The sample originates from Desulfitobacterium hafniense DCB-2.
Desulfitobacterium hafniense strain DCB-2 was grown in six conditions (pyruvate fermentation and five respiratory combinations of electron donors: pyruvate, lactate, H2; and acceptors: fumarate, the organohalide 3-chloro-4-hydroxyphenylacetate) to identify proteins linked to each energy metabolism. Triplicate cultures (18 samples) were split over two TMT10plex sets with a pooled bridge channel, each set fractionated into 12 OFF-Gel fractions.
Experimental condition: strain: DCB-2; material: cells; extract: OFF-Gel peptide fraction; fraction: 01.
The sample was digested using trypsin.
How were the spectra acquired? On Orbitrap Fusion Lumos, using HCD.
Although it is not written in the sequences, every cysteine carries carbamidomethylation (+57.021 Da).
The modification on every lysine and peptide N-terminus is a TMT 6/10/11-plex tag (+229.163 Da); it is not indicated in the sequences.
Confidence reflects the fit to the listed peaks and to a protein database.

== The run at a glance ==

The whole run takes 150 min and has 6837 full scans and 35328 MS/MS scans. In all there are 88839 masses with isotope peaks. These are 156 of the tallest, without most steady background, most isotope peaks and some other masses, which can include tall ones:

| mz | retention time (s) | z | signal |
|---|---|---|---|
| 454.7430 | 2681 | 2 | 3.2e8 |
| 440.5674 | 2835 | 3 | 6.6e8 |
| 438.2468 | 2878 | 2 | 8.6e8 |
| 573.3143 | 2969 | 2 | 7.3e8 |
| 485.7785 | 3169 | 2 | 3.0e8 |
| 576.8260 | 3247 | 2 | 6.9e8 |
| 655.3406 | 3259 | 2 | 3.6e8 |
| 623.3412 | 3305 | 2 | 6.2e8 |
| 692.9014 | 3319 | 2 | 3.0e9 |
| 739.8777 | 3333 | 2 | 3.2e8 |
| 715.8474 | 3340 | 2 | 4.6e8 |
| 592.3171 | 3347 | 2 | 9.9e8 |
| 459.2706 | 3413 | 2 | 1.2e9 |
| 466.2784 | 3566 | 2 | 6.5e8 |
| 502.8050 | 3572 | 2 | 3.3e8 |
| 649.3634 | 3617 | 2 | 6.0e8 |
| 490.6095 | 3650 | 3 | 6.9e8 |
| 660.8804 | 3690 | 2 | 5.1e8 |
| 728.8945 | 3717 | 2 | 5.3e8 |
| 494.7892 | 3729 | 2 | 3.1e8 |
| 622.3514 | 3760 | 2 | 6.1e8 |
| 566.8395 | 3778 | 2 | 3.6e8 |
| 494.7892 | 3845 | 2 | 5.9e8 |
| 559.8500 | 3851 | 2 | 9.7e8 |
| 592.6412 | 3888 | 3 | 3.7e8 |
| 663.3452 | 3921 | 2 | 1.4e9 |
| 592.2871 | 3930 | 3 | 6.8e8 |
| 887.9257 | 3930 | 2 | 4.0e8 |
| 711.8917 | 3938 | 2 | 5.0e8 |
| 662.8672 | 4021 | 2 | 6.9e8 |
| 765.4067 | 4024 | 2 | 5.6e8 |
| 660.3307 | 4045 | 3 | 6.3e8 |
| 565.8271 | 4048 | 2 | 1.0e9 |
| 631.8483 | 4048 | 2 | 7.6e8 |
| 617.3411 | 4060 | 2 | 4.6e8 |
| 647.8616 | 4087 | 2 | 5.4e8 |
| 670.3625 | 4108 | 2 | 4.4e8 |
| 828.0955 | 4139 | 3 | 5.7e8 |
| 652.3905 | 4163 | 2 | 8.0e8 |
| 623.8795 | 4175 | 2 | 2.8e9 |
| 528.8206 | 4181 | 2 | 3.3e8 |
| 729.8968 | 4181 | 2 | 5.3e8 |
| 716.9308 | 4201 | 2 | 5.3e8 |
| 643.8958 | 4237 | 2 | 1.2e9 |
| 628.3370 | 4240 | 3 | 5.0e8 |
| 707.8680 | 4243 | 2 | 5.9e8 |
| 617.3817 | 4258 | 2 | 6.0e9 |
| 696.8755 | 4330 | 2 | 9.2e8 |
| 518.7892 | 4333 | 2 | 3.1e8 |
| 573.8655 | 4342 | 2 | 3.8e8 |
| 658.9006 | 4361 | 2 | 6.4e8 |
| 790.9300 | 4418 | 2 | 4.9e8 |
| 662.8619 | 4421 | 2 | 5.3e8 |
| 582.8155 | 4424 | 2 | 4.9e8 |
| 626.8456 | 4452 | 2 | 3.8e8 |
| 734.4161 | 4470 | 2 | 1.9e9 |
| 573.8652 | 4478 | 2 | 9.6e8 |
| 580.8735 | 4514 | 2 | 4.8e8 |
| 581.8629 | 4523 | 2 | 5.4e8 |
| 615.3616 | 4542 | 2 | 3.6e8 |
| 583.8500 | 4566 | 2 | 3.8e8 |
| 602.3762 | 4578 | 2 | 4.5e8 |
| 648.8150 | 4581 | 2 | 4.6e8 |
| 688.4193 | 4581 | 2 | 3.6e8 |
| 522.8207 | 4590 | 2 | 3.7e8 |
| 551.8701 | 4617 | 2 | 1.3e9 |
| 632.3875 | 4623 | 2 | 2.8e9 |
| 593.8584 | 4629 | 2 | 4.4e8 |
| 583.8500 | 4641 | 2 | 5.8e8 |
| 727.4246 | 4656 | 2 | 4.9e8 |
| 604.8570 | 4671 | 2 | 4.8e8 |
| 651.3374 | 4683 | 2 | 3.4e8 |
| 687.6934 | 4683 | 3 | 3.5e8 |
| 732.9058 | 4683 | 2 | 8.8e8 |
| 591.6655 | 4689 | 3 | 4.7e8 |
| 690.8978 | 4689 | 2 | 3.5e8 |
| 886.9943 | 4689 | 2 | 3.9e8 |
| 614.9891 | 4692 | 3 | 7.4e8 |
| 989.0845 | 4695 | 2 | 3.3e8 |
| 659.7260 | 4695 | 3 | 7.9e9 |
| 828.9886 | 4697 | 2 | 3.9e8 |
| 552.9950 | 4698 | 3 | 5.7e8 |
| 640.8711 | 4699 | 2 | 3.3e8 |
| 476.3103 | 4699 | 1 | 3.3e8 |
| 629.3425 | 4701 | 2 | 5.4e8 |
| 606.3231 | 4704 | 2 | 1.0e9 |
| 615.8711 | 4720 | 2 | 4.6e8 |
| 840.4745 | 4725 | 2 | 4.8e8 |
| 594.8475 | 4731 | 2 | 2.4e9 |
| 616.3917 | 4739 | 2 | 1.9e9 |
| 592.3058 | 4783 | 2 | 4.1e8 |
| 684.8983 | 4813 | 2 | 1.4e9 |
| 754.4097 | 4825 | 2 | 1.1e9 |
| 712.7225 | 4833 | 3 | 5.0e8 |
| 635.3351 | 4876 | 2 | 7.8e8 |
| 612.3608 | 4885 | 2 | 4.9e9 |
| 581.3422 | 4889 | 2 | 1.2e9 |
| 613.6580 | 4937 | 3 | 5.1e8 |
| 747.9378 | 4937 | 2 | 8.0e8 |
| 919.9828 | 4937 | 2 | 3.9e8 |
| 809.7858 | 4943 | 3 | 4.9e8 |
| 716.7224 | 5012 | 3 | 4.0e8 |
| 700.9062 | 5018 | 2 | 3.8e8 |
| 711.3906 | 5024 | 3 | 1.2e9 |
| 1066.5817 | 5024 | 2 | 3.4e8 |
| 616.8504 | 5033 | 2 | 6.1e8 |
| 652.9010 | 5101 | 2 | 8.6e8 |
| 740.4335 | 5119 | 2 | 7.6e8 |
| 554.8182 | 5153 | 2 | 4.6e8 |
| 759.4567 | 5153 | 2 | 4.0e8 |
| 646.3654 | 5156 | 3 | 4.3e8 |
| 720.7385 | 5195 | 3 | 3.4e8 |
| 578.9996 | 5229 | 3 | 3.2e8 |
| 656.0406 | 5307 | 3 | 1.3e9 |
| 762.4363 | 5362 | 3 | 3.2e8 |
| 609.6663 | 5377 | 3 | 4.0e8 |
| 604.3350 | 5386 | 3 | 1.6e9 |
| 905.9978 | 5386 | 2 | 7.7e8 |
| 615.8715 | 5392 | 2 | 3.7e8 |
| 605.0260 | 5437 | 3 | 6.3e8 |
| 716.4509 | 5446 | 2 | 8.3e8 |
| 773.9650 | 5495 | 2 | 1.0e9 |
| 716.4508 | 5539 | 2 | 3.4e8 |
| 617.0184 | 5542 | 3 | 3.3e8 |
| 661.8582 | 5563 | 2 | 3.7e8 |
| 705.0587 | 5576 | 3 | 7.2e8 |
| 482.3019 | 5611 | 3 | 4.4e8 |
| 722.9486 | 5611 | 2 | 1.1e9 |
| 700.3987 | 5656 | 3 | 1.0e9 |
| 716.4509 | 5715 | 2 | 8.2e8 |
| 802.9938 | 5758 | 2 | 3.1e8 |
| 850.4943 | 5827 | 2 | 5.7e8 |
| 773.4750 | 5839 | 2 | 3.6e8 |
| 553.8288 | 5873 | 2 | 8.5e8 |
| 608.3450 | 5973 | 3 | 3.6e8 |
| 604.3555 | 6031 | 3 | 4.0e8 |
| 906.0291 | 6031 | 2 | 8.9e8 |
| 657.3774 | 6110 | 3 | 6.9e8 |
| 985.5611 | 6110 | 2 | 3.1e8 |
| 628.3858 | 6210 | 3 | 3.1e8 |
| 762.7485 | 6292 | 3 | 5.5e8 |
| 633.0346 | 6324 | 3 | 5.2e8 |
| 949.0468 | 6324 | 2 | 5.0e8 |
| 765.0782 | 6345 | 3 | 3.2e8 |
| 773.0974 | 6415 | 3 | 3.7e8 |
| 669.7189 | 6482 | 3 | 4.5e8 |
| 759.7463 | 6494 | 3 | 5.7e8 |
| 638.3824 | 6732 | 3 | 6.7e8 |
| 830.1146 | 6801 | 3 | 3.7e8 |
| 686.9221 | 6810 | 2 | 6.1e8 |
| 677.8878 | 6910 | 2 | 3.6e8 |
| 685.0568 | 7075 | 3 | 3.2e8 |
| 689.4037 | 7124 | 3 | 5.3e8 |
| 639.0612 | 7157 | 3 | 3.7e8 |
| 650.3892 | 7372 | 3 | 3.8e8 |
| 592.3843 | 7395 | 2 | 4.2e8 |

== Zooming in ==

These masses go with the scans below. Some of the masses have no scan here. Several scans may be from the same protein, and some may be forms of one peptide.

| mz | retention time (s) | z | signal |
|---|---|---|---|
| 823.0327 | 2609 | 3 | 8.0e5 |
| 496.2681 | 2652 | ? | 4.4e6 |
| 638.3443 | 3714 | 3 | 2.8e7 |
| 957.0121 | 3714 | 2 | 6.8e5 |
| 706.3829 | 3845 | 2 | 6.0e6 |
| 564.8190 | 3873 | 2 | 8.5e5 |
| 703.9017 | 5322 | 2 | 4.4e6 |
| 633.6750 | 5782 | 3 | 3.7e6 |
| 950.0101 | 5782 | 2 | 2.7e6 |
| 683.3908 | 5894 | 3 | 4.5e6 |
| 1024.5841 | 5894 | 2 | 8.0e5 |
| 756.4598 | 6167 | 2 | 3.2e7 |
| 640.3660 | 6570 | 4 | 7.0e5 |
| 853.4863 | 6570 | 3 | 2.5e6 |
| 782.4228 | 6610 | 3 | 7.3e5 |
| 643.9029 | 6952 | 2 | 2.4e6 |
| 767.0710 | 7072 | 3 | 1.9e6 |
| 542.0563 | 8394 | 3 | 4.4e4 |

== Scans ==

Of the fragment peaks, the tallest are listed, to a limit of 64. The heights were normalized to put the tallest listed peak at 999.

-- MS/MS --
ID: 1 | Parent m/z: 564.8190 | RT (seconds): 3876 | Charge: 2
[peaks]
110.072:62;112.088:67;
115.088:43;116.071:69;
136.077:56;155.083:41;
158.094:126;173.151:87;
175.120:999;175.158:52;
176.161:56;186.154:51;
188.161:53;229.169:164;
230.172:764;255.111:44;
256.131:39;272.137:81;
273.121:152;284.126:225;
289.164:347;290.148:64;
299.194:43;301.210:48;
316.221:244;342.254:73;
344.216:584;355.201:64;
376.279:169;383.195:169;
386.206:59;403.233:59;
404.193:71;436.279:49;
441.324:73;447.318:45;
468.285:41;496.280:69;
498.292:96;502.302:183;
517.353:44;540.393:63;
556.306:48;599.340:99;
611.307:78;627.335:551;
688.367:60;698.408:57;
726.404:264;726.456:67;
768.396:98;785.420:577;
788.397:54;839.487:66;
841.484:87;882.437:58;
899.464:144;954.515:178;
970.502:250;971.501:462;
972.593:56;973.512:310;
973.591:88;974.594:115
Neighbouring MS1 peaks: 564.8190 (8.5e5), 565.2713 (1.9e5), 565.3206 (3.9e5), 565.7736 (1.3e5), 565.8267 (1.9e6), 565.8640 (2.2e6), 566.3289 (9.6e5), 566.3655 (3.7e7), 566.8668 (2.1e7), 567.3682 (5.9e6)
Ion assignments:
175.12,y1 +R
290.15,y2 +D
403.23,y3 +L
502.30,y4 +V
688.37,y6 +GE
785.42,y7 +P
344.22,b1 +N
498.29,b3 +PG
627.34,b4 +E
726.40,b5 +V
839.49,b6 +L
954.52,b7 +D
158.09,y1-NH3
272.14,y2-H2O
273.12,y2-NH3
386.21,y3-NH3
768.40,y7-NH3
316.22,a1
599.34,a4
698.41,a5
556.31,p-NH3++
155.08,int. PG
284.13,int. PGE
383.20,int. PGEV
496.28,int. PGEVL
611.31,int. PGEVLD
112.09,R-NH3 immonium
230.17,whole tag
Peptide call: NPGEVLDR
Estimated probability: 0.99
Protein: Fimbrial assembly family protein (Dhaf_3548, B8FQA5)

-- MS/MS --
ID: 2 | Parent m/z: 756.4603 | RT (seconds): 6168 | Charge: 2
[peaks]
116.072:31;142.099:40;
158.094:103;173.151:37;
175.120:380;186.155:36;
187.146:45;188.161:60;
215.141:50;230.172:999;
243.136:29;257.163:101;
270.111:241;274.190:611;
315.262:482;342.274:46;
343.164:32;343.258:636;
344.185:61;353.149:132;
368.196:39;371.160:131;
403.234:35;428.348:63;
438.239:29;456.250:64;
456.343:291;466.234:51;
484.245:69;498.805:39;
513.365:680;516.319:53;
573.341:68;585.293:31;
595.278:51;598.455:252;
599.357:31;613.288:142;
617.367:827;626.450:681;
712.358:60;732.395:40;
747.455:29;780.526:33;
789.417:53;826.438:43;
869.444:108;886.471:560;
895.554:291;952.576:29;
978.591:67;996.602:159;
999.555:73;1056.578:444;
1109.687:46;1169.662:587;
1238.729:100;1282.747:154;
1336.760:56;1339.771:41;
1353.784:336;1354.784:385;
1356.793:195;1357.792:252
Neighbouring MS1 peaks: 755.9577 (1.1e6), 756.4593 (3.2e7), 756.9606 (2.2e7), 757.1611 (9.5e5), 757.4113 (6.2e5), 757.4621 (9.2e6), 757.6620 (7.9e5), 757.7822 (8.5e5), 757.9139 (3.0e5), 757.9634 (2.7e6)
Ion assignments:
175.12,y1 +R
274.19,y2 +V
403.23,y3 +E
516.32,y4 +L
617.37,y5 +T
732.40,y6 +D
789.42,y7 +G
886.47,y8 +P
999.56,y9 +L
1056.58,y10 +G
1169.66,y11 +I
343.26,b1 +I
456.34,b2 +I
513.37,b3 +G
626.45,b4 +L
780.53,b6 +PG
895.55,b7 +D
996.60,b8 +T
1109.69,b9 +L
1238.73,b10 +E
158.09,y1-NH3
257.16,y2-NH3
599.36,y5-H2O
869.44,y8-NH3
978.59,b8-H2O
315.26,a1
428.35,a2
598.46,a4
747.46,p-H2O++
187.15,int. TL-CO
215.14,int. TL
243.14,int. LE
270.11,int. PGD
344.19,int. TLE
371.16,int. PGDT
484.25,int. PGDTL
613.29,int. PGDTLE
230.17,whole tag
Peptide call: IIGLPGDTLEVR
Estimated probability: 0.99
Protein: Signal peptidase I (Dhaf_3289, B8G2F7)

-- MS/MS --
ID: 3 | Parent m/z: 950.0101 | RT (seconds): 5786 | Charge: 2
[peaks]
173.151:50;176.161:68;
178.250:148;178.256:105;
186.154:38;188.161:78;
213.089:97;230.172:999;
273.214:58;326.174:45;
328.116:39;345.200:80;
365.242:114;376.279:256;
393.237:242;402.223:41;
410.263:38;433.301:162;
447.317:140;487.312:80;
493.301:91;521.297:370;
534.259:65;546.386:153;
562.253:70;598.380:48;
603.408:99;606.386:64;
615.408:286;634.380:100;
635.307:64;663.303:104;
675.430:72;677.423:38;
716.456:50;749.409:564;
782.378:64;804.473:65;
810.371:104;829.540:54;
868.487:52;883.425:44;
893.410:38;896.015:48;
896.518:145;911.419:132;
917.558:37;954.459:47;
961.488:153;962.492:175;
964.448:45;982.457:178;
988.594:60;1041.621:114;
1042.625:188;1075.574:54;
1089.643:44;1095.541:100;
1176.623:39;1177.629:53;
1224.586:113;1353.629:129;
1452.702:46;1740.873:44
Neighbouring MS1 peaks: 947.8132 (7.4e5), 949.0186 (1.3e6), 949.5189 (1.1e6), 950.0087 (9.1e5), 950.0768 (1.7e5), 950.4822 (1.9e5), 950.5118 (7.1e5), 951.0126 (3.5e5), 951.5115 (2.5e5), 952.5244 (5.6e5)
Ion assignments:
376.28,y1 +K
447.32,y2 +A
546.39,y3 +V
675.43,y4 +E
804.47,y5 +E
917.56,y6 +L
988.59,y7 +A
1089.64,y8 +T
345.20,b1 +D
402.22,b2 +G
562.25,b3 +C
663.30,b4 +T
810.37,b5 +F
911.42,b6 +T
982.46,b7 +A
1095.54,b8 +L
1224.59,b9 +E
1353.63,b10 +E
1452.70,b11 +V
893.41,b6-H2O
964.45,b7-H2O
534.26,a3
635.31,a4
782.38,a5
883.43,a6
954.46,a7
230.17,whole tag
Peptide call: DGCTFTALEEVAK
Estimated probability: 0.99
Protein: NADPH-dependent FMN reductase (Dhaf_2588, B8FVA6)

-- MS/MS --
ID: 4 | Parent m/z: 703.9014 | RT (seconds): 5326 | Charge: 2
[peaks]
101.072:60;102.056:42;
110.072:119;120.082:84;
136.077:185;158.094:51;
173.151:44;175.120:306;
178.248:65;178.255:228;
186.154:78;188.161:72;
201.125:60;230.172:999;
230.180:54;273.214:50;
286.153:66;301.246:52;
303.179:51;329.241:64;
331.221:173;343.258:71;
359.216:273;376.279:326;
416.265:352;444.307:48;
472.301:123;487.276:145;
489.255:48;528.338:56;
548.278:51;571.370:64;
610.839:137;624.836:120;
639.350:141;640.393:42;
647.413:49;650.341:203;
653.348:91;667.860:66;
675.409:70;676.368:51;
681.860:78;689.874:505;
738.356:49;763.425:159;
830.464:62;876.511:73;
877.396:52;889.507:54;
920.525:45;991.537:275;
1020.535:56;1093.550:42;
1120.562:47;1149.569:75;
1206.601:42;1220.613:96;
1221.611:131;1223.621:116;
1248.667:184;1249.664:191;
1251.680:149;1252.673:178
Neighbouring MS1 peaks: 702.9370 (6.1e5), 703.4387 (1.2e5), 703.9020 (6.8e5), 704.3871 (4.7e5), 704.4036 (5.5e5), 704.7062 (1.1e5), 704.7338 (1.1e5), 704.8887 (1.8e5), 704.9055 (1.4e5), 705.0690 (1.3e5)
Ion assignments:
175.12,y1 +R
303.18,y2 +Q
416.27,y3 +L
920.53,y7
359.22,b1 +E
487.28,b2 +Q
650.34,b3 +Y
763.43,b4 +L
876.51,b5 +L
991.54,b6 +D
158.09,y1-NH3
286.15,y2-NH3
331.22,a1
101.07,Q immonium
102.06,E immonium
136.08,Y immonium
230.17,whole tag
Peptide call: EQYLLDLQR
Estimated probability: 0.99
Protein: aminodeoxychorismate synthase (Dhaf_4443, B8FVP6)

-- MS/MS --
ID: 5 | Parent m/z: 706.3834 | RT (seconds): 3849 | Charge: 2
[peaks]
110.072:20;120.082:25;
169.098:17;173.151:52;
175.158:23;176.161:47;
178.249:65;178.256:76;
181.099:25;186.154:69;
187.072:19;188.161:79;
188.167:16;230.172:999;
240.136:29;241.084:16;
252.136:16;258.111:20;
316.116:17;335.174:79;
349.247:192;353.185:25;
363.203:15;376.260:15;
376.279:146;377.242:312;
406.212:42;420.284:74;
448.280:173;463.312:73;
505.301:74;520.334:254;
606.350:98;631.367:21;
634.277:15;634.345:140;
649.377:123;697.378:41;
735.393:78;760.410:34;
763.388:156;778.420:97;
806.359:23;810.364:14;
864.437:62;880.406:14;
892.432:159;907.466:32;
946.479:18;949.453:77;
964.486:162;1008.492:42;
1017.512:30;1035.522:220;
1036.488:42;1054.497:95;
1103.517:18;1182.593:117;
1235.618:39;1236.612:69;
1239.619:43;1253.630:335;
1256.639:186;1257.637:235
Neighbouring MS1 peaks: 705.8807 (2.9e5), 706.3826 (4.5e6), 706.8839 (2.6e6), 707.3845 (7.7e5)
Ion assignments:
376.28,y1 +K
463.31,y2 +S
520.33,y3 +G
649.38,y4 +E
778.42,y5 +E
907.47,y6 +E
964.49,y7 +G
1035.52,y8 +A
377.24,b1 +F
448.28,b2 +A
505.30,b3 +G
634.35,b4 +E
763.39,b5 +E
892.43,b6 +E
949.45,b7 +G
1036.49,b8 +S
631.37,y4-H2O
760.41,y5-H2O
946.48,y7-H2O
1017.51,y8-H2O
349.25,a1
420.28,a2
606.35,a4
735.39,a5
864.44,a6
1008.49,a8
697.38,p-H2O++
187.07,int. GE
258.11,int. AGE
316.12,int. GEE
120.08,F immonium
230.17,whole tag
Peptide call: FAGEEEGSK
Estimated probability: 0.99
Protein: aminodeoxychorismate synthase (Dhaf_4443, B8FVP6)

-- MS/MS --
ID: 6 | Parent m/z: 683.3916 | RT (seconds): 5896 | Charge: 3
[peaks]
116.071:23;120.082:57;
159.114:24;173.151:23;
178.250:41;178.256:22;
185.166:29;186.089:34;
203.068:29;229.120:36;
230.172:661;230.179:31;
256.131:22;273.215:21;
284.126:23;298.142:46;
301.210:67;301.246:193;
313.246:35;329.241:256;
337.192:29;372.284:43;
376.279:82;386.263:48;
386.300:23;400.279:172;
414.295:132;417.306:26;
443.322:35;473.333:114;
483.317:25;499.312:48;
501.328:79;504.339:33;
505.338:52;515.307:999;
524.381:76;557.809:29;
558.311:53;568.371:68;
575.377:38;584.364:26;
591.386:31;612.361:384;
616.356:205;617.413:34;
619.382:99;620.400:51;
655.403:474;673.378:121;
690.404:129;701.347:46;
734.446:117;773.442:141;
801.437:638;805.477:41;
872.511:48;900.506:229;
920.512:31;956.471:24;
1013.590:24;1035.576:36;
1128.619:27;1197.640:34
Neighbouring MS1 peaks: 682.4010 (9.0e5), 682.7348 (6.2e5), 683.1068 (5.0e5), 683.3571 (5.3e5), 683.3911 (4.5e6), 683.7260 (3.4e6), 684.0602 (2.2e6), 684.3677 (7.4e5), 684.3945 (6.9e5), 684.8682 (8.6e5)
Ion assignments:
116.07,y1 +P
473.33,y2 +K
620.40,y3 +F
734.45,y4 +N
1035.58,y7 +DSV
301.21,b1 +A
414.30,b2 +I
501.33,b3 +S
616.36,b4 +D
673.38,b5 +G
801.44,b6 +Q
900.51,b7 +V
1013.59,b8 +I
1128.62,b9 +D
483.32,b3-H2O
1197.64,b10-H2O
273.22,a1
386.30,a2
773.44,a6
872.51,a7
619.38,int. NFK
120.08,F immonium
230.17,whole tag
Peptide call: AISDGQVIDSVNFKP
Estimated probability: 0.99
Protein: Prokaryotic membrane lipoprotein lipid attachment site profile (Dhaf_4456, B8FVQ8)

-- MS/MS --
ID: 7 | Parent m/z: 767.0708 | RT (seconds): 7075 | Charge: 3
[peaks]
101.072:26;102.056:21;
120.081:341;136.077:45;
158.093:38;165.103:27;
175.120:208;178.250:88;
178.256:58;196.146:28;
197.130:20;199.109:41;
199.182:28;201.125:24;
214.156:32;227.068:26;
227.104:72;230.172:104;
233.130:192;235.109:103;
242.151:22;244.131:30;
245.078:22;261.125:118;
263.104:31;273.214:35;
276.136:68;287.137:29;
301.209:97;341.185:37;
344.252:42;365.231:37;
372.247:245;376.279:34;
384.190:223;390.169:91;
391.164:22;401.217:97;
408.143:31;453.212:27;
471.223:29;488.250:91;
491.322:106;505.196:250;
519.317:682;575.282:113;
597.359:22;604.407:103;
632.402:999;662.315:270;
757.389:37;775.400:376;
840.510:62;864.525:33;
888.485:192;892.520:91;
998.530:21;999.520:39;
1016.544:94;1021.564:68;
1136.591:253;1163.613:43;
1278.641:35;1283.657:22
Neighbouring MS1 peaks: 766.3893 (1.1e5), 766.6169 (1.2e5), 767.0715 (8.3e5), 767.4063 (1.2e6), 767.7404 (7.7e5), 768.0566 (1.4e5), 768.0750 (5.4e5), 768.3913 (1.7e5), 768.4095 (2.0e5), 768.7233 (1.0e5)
Ion assignments:
175.12,y1 +R
401.22,y3 +PE
488.25,y4 +S
575.28,y5 +S
662.32,y6 +S
775.40,y7 +L
888.49,y8 +I
1016.54,y9 +Q
1163.61,y10 +F
1278.64,y11 +D
301.21,b1 +A
372.25,b2 +A
519.32,b3 +F
632.40,b4 +L
892.52,b6 +PY
1021.56,b7 +E
1136.59,b8 +D
1283.66,b9 +F
158.09,y1-NH3
287.14,y2-NH3
384.19,y3-NH3
471.22,y4-NH3
757.39,y7-H2O
998.53,y9-H2O
999.52,y9-NH3
273.21,a1
344.25,a2
491.32,a3
604.41,a4
864.53,a6
199.11,int. PE-CO
201.13,int. LS
214.16,int. QI-CO
227.07,int. ED-H2O
227.10,int. PE
233.13,int. PY-CO
235.11,int. DF-CO
242.15,int. QI
245.08,int. ED
261.13,int. PY
263.10,int. DF
276.14,int. FQ
390.17,int. PYE
391.16,int. DFQ
408.14,int. YED
505.20,int. PYED
101.07,Q immonium
102.06,E immonium
120.08,F immonium
136.08,Y immonium
230.17,whole tag
Peptide call: AAFLPYEDFQILSSSPER
Estimated probability: 0.99
Protein: aminodeoxychorismate synthase (Dhaf_4443, B8FVP6)

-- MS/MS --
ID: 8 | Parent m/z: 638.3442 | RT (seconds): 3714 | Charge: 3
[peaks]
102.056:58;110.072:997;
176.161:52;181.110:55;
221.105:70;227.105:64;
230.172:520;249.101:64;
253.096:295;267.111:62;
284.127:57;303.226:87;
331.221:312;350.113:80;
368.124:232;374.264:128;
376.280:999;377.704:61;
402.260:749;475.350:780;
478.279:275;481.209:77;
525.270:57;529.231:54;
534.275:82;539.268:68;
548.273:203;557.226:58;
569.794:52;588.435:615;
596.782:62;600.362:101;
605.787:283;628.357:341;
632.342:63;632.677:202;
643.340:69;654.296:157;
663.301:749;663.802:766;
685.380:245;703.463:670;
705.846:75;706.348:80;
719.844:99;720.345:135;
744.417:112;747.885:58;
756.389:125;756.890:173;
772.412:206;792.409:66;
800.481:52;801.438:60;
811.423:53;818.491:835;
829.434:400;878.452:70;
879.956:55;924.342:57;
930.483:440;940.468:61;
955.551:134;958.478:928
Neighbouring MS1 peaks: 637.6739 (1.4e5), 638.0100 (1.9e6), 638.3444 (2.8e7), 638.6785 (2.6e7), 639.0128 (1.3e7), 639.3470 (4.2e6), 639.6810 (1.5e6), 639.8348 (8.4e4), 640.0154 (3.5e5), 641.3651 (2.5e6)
Ion assignments:
376.28,y1 +K
475.35,y2 +V
588.44,y3 +L
703.46,y4 +D
818.49,y5 +D
955.55,y6 +H
478.28,y6++
643.34,y10++
756.39,y12++ +PE
331.22,b1 +T
402.26,b2 +A
628.36,b4 +PE
685.38,b5 +G
772.41,b6 +S
829.43,b7 +G
958.48,b8 +E
548.27,b9++ +H
605.79,b10++ +D
663.30,b11++ +D
719.84,b12++ +L
800.48,y5-H2O
811.42,b7-H2O
940.47,b8-H2O
539.27,b9-H2O++
596.78,b10-H2O++
654.30,b11-H2O++
303.23,a1
374.26,a2
600.36,a4
744.42,a6
801.44,a7
930.48,a8
632.34,p-H2O+++
632.68,p-NH3+++
227.11,int. PE
249.10,int. EH-H2O
253.10,int. HD
267.11,int. EH
284.13,int. PEG
368.12,int. HDD
481.21,int. HDDL
557.23,int. PEGSGE
102.06,E immonium
110.07,H immonium
230.17,whole tag
663.80,b11++ M+1
720.35,b12++ M+1
756.89,y12++ M+1
Peptide call: TAPEGSGEHDDLVK
Estimated probability: 0.99
Protein: Signal peptidase I (Dhaf_3289, B8G2F7)

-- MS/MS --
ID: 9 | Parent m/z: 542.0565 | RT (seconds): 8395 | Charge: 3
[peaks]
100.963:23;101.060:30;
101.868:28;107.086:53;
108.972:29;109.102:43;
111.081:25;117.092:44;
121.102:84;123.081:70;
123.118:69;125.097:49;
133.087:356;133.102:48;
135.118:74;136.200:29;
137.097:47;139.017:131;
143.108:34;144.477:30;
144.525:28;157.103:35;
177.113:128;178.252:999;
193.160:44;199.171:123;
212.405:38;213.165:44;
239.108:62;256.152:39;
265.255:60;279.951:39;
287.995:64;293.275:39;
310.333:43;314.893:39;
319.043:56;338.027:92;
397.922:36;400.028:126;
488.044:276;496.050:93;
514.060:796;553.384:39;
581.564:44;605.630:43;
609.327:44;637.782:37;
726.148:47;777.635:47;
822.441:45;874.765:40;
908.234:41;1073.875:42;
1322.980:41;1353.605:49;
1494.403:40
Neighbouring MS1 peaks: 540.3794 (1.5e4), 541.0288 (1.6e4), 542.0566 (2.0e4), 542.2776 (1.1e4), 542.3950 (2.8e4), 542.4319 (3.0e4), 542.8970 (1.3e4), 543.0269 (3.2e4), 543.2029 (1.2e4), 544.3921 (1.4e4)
Ion assignments: no assignments
Peptide call: unidentified

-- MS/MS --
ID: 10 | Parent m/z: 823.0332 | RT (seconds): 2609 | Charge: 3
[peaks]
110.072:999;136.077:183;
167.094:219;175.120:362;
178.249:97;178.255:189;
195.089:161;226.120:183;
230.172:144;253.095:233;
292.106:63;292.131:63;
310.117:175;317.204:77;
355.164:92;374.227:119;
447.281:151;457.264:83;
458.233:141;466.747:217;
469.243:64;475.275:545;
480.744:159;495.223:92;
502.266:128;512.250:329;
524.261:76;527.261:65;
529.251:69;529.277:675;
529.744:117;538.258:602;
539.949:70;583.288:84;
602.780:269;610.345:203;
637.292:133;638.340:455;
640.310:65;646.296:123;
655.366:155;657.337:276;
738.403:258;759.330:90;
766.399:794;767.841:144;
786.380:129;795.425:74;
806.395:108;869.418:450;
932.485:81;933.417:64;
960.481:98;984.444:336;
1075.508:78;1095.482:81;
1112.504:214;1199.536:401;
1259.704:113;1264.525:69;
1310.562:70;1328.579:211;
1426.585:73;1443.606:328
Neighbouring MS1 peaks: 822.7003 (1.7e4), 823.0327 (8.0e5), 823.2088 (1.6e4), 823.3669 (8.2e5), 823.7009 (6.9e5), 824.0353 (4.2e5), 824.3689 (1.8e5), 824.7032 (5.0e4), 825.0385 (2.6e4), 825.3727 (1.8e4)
Ion assignments:
175.12,y1 +R
529.28,y4 +PQE
657.34,y5 +Q
786.38,y6 +E
933.42,y7 +M[Oxidation]
317.20,b1 +S
374.23,b2 +G
475.28,b3 +T
638.34,b4 +Y
766.40,b5 +Q
960.48,b7 +GH
480.74,b7++
1075.51,b8 +D
538.26,b8++
602.78,b9++ +E
646.30,b10++ +S
767.84,b12++ +QD
512.25,y4-NH3
640.31,y5-NH3
869.42,y7-CH4SO
984.44,y8-CH4SO
1112.50,y9-CH4SO
1199.54,y10-CH4SO
1328.58,y11-CH4SO
1443.61,y12-CH4SO
457.26,b3-H2O
806.40,b6-NH3
529.25,b8-H2O++
529.74,b8-NH3++
637.29,b10-H2O++
759.33,b12-NH3++
447.28,a3
610.35,a4
738.40,a5
932.49,a7
167.09,int. GH-CO
195.09,int. GH
226.12,int. QP
253.10,int. HD
292.13,int. YQ
310.12,int. GHD
355.16,int. EQP
110.07,H immonium
136.08,Y immonium
230.17,whole tag
Peptide call: SGTYQGHDESQDM[Oxidation]EQPQER
Estimated probability: 0.99
Protein: aminodeoxychorismate synthase (Dhaf_4443, B8FVP6)

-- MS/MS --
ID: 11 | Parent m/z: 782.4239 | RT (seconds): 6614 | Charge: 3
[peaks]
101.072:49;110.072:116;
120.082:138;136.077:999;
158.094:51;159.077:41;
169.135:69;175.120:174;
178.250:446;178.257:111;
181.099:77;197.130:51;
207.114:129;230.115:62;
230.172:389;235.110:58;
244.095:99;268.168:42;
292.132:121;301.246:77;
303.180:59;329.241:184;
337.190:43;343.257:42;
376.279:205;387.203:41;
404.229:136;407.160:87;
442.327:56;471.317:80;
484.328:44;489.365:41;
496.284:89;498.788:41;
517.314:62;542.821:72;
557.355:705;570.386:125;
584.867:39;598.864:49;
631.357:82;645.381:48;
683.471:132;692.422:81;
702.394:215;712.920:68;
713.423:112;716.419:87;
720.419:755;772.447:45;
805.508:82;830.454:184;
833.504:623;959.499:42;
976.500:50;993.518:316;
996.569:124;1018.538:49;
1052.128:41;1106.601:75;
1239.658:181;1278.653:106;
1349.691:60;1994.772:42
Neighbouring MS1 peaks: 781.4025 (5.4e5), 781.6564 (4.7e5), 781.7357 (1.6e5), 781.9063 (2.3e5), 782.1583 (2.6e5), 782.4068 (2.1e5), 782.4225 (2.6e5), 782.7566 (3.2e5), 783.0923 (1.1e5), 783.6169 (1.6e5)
Ion assignments:
175.12,y1 +R
303.18,y2 +Q
404.23,y3 +T
517.31,y4 +L
631.36,y5 +N
702.39,y6 +A
830.45,y7 +Q
993.52,y8 +Y
1106.60,y9 +I
1278.65,y11 +GD
1349.69,y12 +A
329.24,b1 +V
442.33,b2 +I
557.36,b3 +D
720.42,b4 +Y
833.50,b5 +I
996.57,b6 +Y
1239.66,b9 +AGD
158.09,y1-NH3
387.20,y3-NH3
976.50,y8-NH3
301.25,a1
692.42,a4
805.51,a5
207.11,int. YA-CO
230.12,int. TQ
235.11,int. YA
244.10,int. AGD
292.13,int. YQ
407.16,int. YAGD
101.07,Q immonium
136.08,Y immonium
230.17,whole tag
Peptide call: VIDYIYAGDIYQANLTQR
Estimated probability: 0.99
Protein: aminodeoxychorismate synthase (Dhaf_4443, B8FVP6)

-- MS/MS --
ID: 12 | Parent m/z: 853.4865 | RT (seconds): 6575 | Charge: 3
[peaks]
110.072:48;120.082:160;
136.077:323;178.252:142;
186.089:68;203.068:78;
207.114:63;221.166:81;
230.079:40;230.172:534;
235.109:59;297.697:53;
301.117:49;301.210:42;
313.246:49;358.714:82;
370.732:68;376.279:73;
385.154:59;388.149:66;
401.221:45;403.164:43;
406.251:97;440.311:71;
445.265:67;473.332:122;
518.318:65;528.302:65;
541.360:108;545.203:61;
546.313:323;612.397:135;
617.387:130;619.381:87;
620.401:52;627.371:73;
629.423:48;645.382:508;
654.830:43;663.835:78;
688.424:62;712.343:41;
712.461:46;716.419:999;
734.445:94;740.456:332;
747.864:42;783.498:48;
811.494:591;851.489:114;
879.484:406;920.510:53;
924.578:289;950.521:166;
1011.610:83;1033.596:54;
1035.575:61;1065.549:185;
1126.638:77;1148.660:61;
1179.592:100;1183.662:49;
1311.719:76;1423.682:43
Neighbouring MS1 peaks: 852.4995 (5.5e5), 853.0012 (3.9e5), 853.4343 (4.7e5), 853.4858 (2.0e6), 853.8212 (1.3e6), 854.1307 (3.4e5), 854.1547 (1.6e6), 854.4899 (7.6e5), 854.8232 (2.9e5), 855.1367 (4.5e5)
Relative to scan 6, the neutral mass is about 510.28 Da heavier. The peaks in common include scan 6's y2, y3, y4 and y7. Moved by the same mass: that scan's b1 to 811.49 (b6 here), b2 to 924.58 (b7 here), b3 to 1011.61 (b8 here), b4 to 1126.64 (b9 here), b5 to 1183.66 (b10 here).
Ion assignments:
473.33,y2 +KP
620.40,y3 +F
734.45,y4 +N
1035.58,y7 +DSV
1148.66,y8 +I
440.31,b2 +PL
541.36,b3 +T
612.40,b4 +A
740.46,b5 +Q
811.49,b6 +A
924.58,b7 +I
1011.61,b8 +S
1126.64,b9 +D
1183.66,b10 +G
1311.72,b11 +Q
712.46,a5
783.50,a6
301.12,int. DGQ
388.15,int. SDGQ
619.38,int. NFK
120.08,F immonium
230.17,whole tag
Peptide call: PLTAQAISDGQVIDSVNFKP
Estimated probability: 0.99
Protein: Prokaryotic membrane lipoprotein lipid attachment site profile (Dhaf_4456, B8FVQ8)

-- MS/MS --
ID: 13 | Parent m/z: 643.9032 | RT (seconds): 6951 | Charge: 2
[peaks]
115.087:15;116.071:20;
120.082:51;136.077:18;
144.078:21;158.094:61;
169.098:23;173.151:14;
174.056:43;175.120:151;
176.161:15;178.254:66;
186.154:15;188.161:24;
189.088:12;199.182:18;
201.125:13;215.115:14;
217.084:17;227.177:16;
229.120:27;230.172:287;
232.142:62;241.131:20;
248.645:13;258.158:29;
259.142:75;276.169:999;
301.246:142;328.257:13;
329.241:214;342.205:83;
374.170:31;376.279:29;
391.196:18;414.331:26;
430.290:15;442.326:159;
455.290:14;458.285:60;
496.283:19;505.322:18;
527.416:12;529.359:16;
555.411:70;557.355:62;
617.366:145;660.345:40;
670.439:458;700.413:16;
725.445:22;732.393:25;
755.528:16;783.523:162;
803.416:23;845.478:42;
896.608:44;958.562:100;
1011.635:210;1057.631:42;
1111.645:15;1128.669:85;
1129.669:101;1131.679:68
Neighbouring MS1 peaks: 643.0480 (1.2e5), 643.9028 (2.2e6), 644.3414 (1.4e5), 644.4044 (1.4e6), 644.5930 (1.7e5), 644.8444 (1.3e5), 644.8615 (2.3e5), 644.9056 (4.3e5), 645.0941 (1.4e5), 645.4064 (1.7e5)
Ion assignments:
175.12,y1 +R
276.17,y2 +T
391.20,y3 +D
617.37,y5 +LI
732.39,y6 +D
845.48,y7 +L
958.56,y8 +L
329.24,b1 +V
442.33,b2 +L
555.41,b3 +L
670.44,b4 +D
783.52,b5 +L
896.61,b6 +I
1011.64,b7 +D
158.09,y1-NH3
258.16,y2-H2O
259.14,y2-NH3
374.17,y3-NH3
301.25,a1
414.33,a2
527.42,a3
755.53,a5
189.09,int. DT-CO
199.18,int. LL-CO
201.13,int. LD-CO
217.08,int. DT
227.18,int. LL
229.12,int. LD
342.21,int. LLD
455.29,int. LLDL
230.17,whole tag
Peptide call: VLLDLIDTR
Estimated probability: 0.99
Protein: Metal dependent phosphohydrolase (Dhaf_4439, B8FVP2)

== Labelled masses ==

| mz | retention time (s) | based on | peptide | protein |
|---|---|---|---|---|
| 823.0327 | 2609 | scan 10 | SGTYQGHDESQDM[Oxidation]EQPQER | aminodeoxychorismate synthase (B8FVP6) |
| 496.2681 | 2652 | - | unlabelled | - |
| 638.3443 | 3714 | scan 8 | TAPEGSGEHDDLVK | Signal peptidase I (B8G2F7) |
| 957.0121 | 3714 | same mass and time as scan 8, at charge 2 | TAPEGSGEHDDLVK | Signal peptidase I (B8G2F7) |
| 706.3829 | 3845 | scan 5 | FAGEEEGSK | aminodeoxychorismate synthase (B8FVP6) |
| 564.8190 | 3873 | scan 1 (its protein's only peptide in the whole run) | NPGEVLDR | Fimbrial assembly family protein (B8FQA5) (rests on one peptide) |
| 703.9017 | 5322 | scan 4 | EQYLLDLQR | aminodeoxychorismate synthase (B8FVP6) |
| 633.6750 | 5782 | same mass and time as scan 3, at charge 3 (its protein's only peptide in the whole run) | DGCTFTALEEVAK | NADPH-dependent FMN reductase (B8FVA6) (rests on one peptide) |
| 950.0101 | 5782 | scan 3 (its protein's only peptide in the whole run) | DGCTFTALEEVAK | NADPH-dependent FMN reductase (B8FVA6) (rests on one peptide) |
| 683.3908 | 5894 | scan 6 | AISDGQVIDSVNFKP | Prokaryotic membrane lipoprotein lipid attachment site profile (B8FVQ8) |
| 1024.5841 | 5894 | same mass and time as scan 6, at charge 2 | AISDGQVIDSVNFKP | Prokaryotic membrane lipoprotein lipid attachment site profile (B8FVQ8) |
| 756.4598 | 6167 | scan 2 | IIGLPGDTLEVR | Signal peptidase I (B8G2F7) |
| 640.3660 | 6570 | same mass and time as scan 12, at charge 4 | PLTAQAISDGQVIDSVNFKP | Prokaryotic membrane lipoprotein lipid attachment site profile (B8FVQ8) |
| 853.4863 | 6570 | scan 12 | PLTAQAISDGQVIDSVNFKP | Prokaryotic membrane lipoprotein lipid attachment site profile (B8FVQ8) |
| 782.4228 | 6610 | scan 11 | VIDYIYAGDIYQANLTQR | aminodeoxychorismate synthase (B8FVP6) |
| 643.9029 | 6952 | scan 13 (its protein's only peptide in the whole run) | VLLDLIDTR | Metal dependent phosphohydrolase (B8FVP2) (rests on one peptide) |
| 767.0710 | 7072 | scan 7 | AAFLPYEDFQILSSSPER | aminodeoxychorismate synthase (B8FVP6) |
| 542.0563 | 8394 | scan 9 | unlabelled | - |

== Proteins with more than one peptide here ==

- Scans 2 and 8: 2 peptides of Signal peptidase I (Dhaf_3289, B8G2F7). These scans cover residues 71-84 and 86-97 of its 173 residues.
- Scans 4, 5, 7, 10 and 11: 5 peptides of aminodeoxychorismate synthase (Dhaf_4443, B8FVP6). These scans cover residues 266-274, 428-446, 454-480 and 505-522 of its 721 residues.
- Scans 6 and 12: 2 peptides of Prokaryotic membrane lipoprotein lipid attachment site profile (Dhaf_4456, B8FVQ8). These scans cover residues 121-140 of its 140 residues.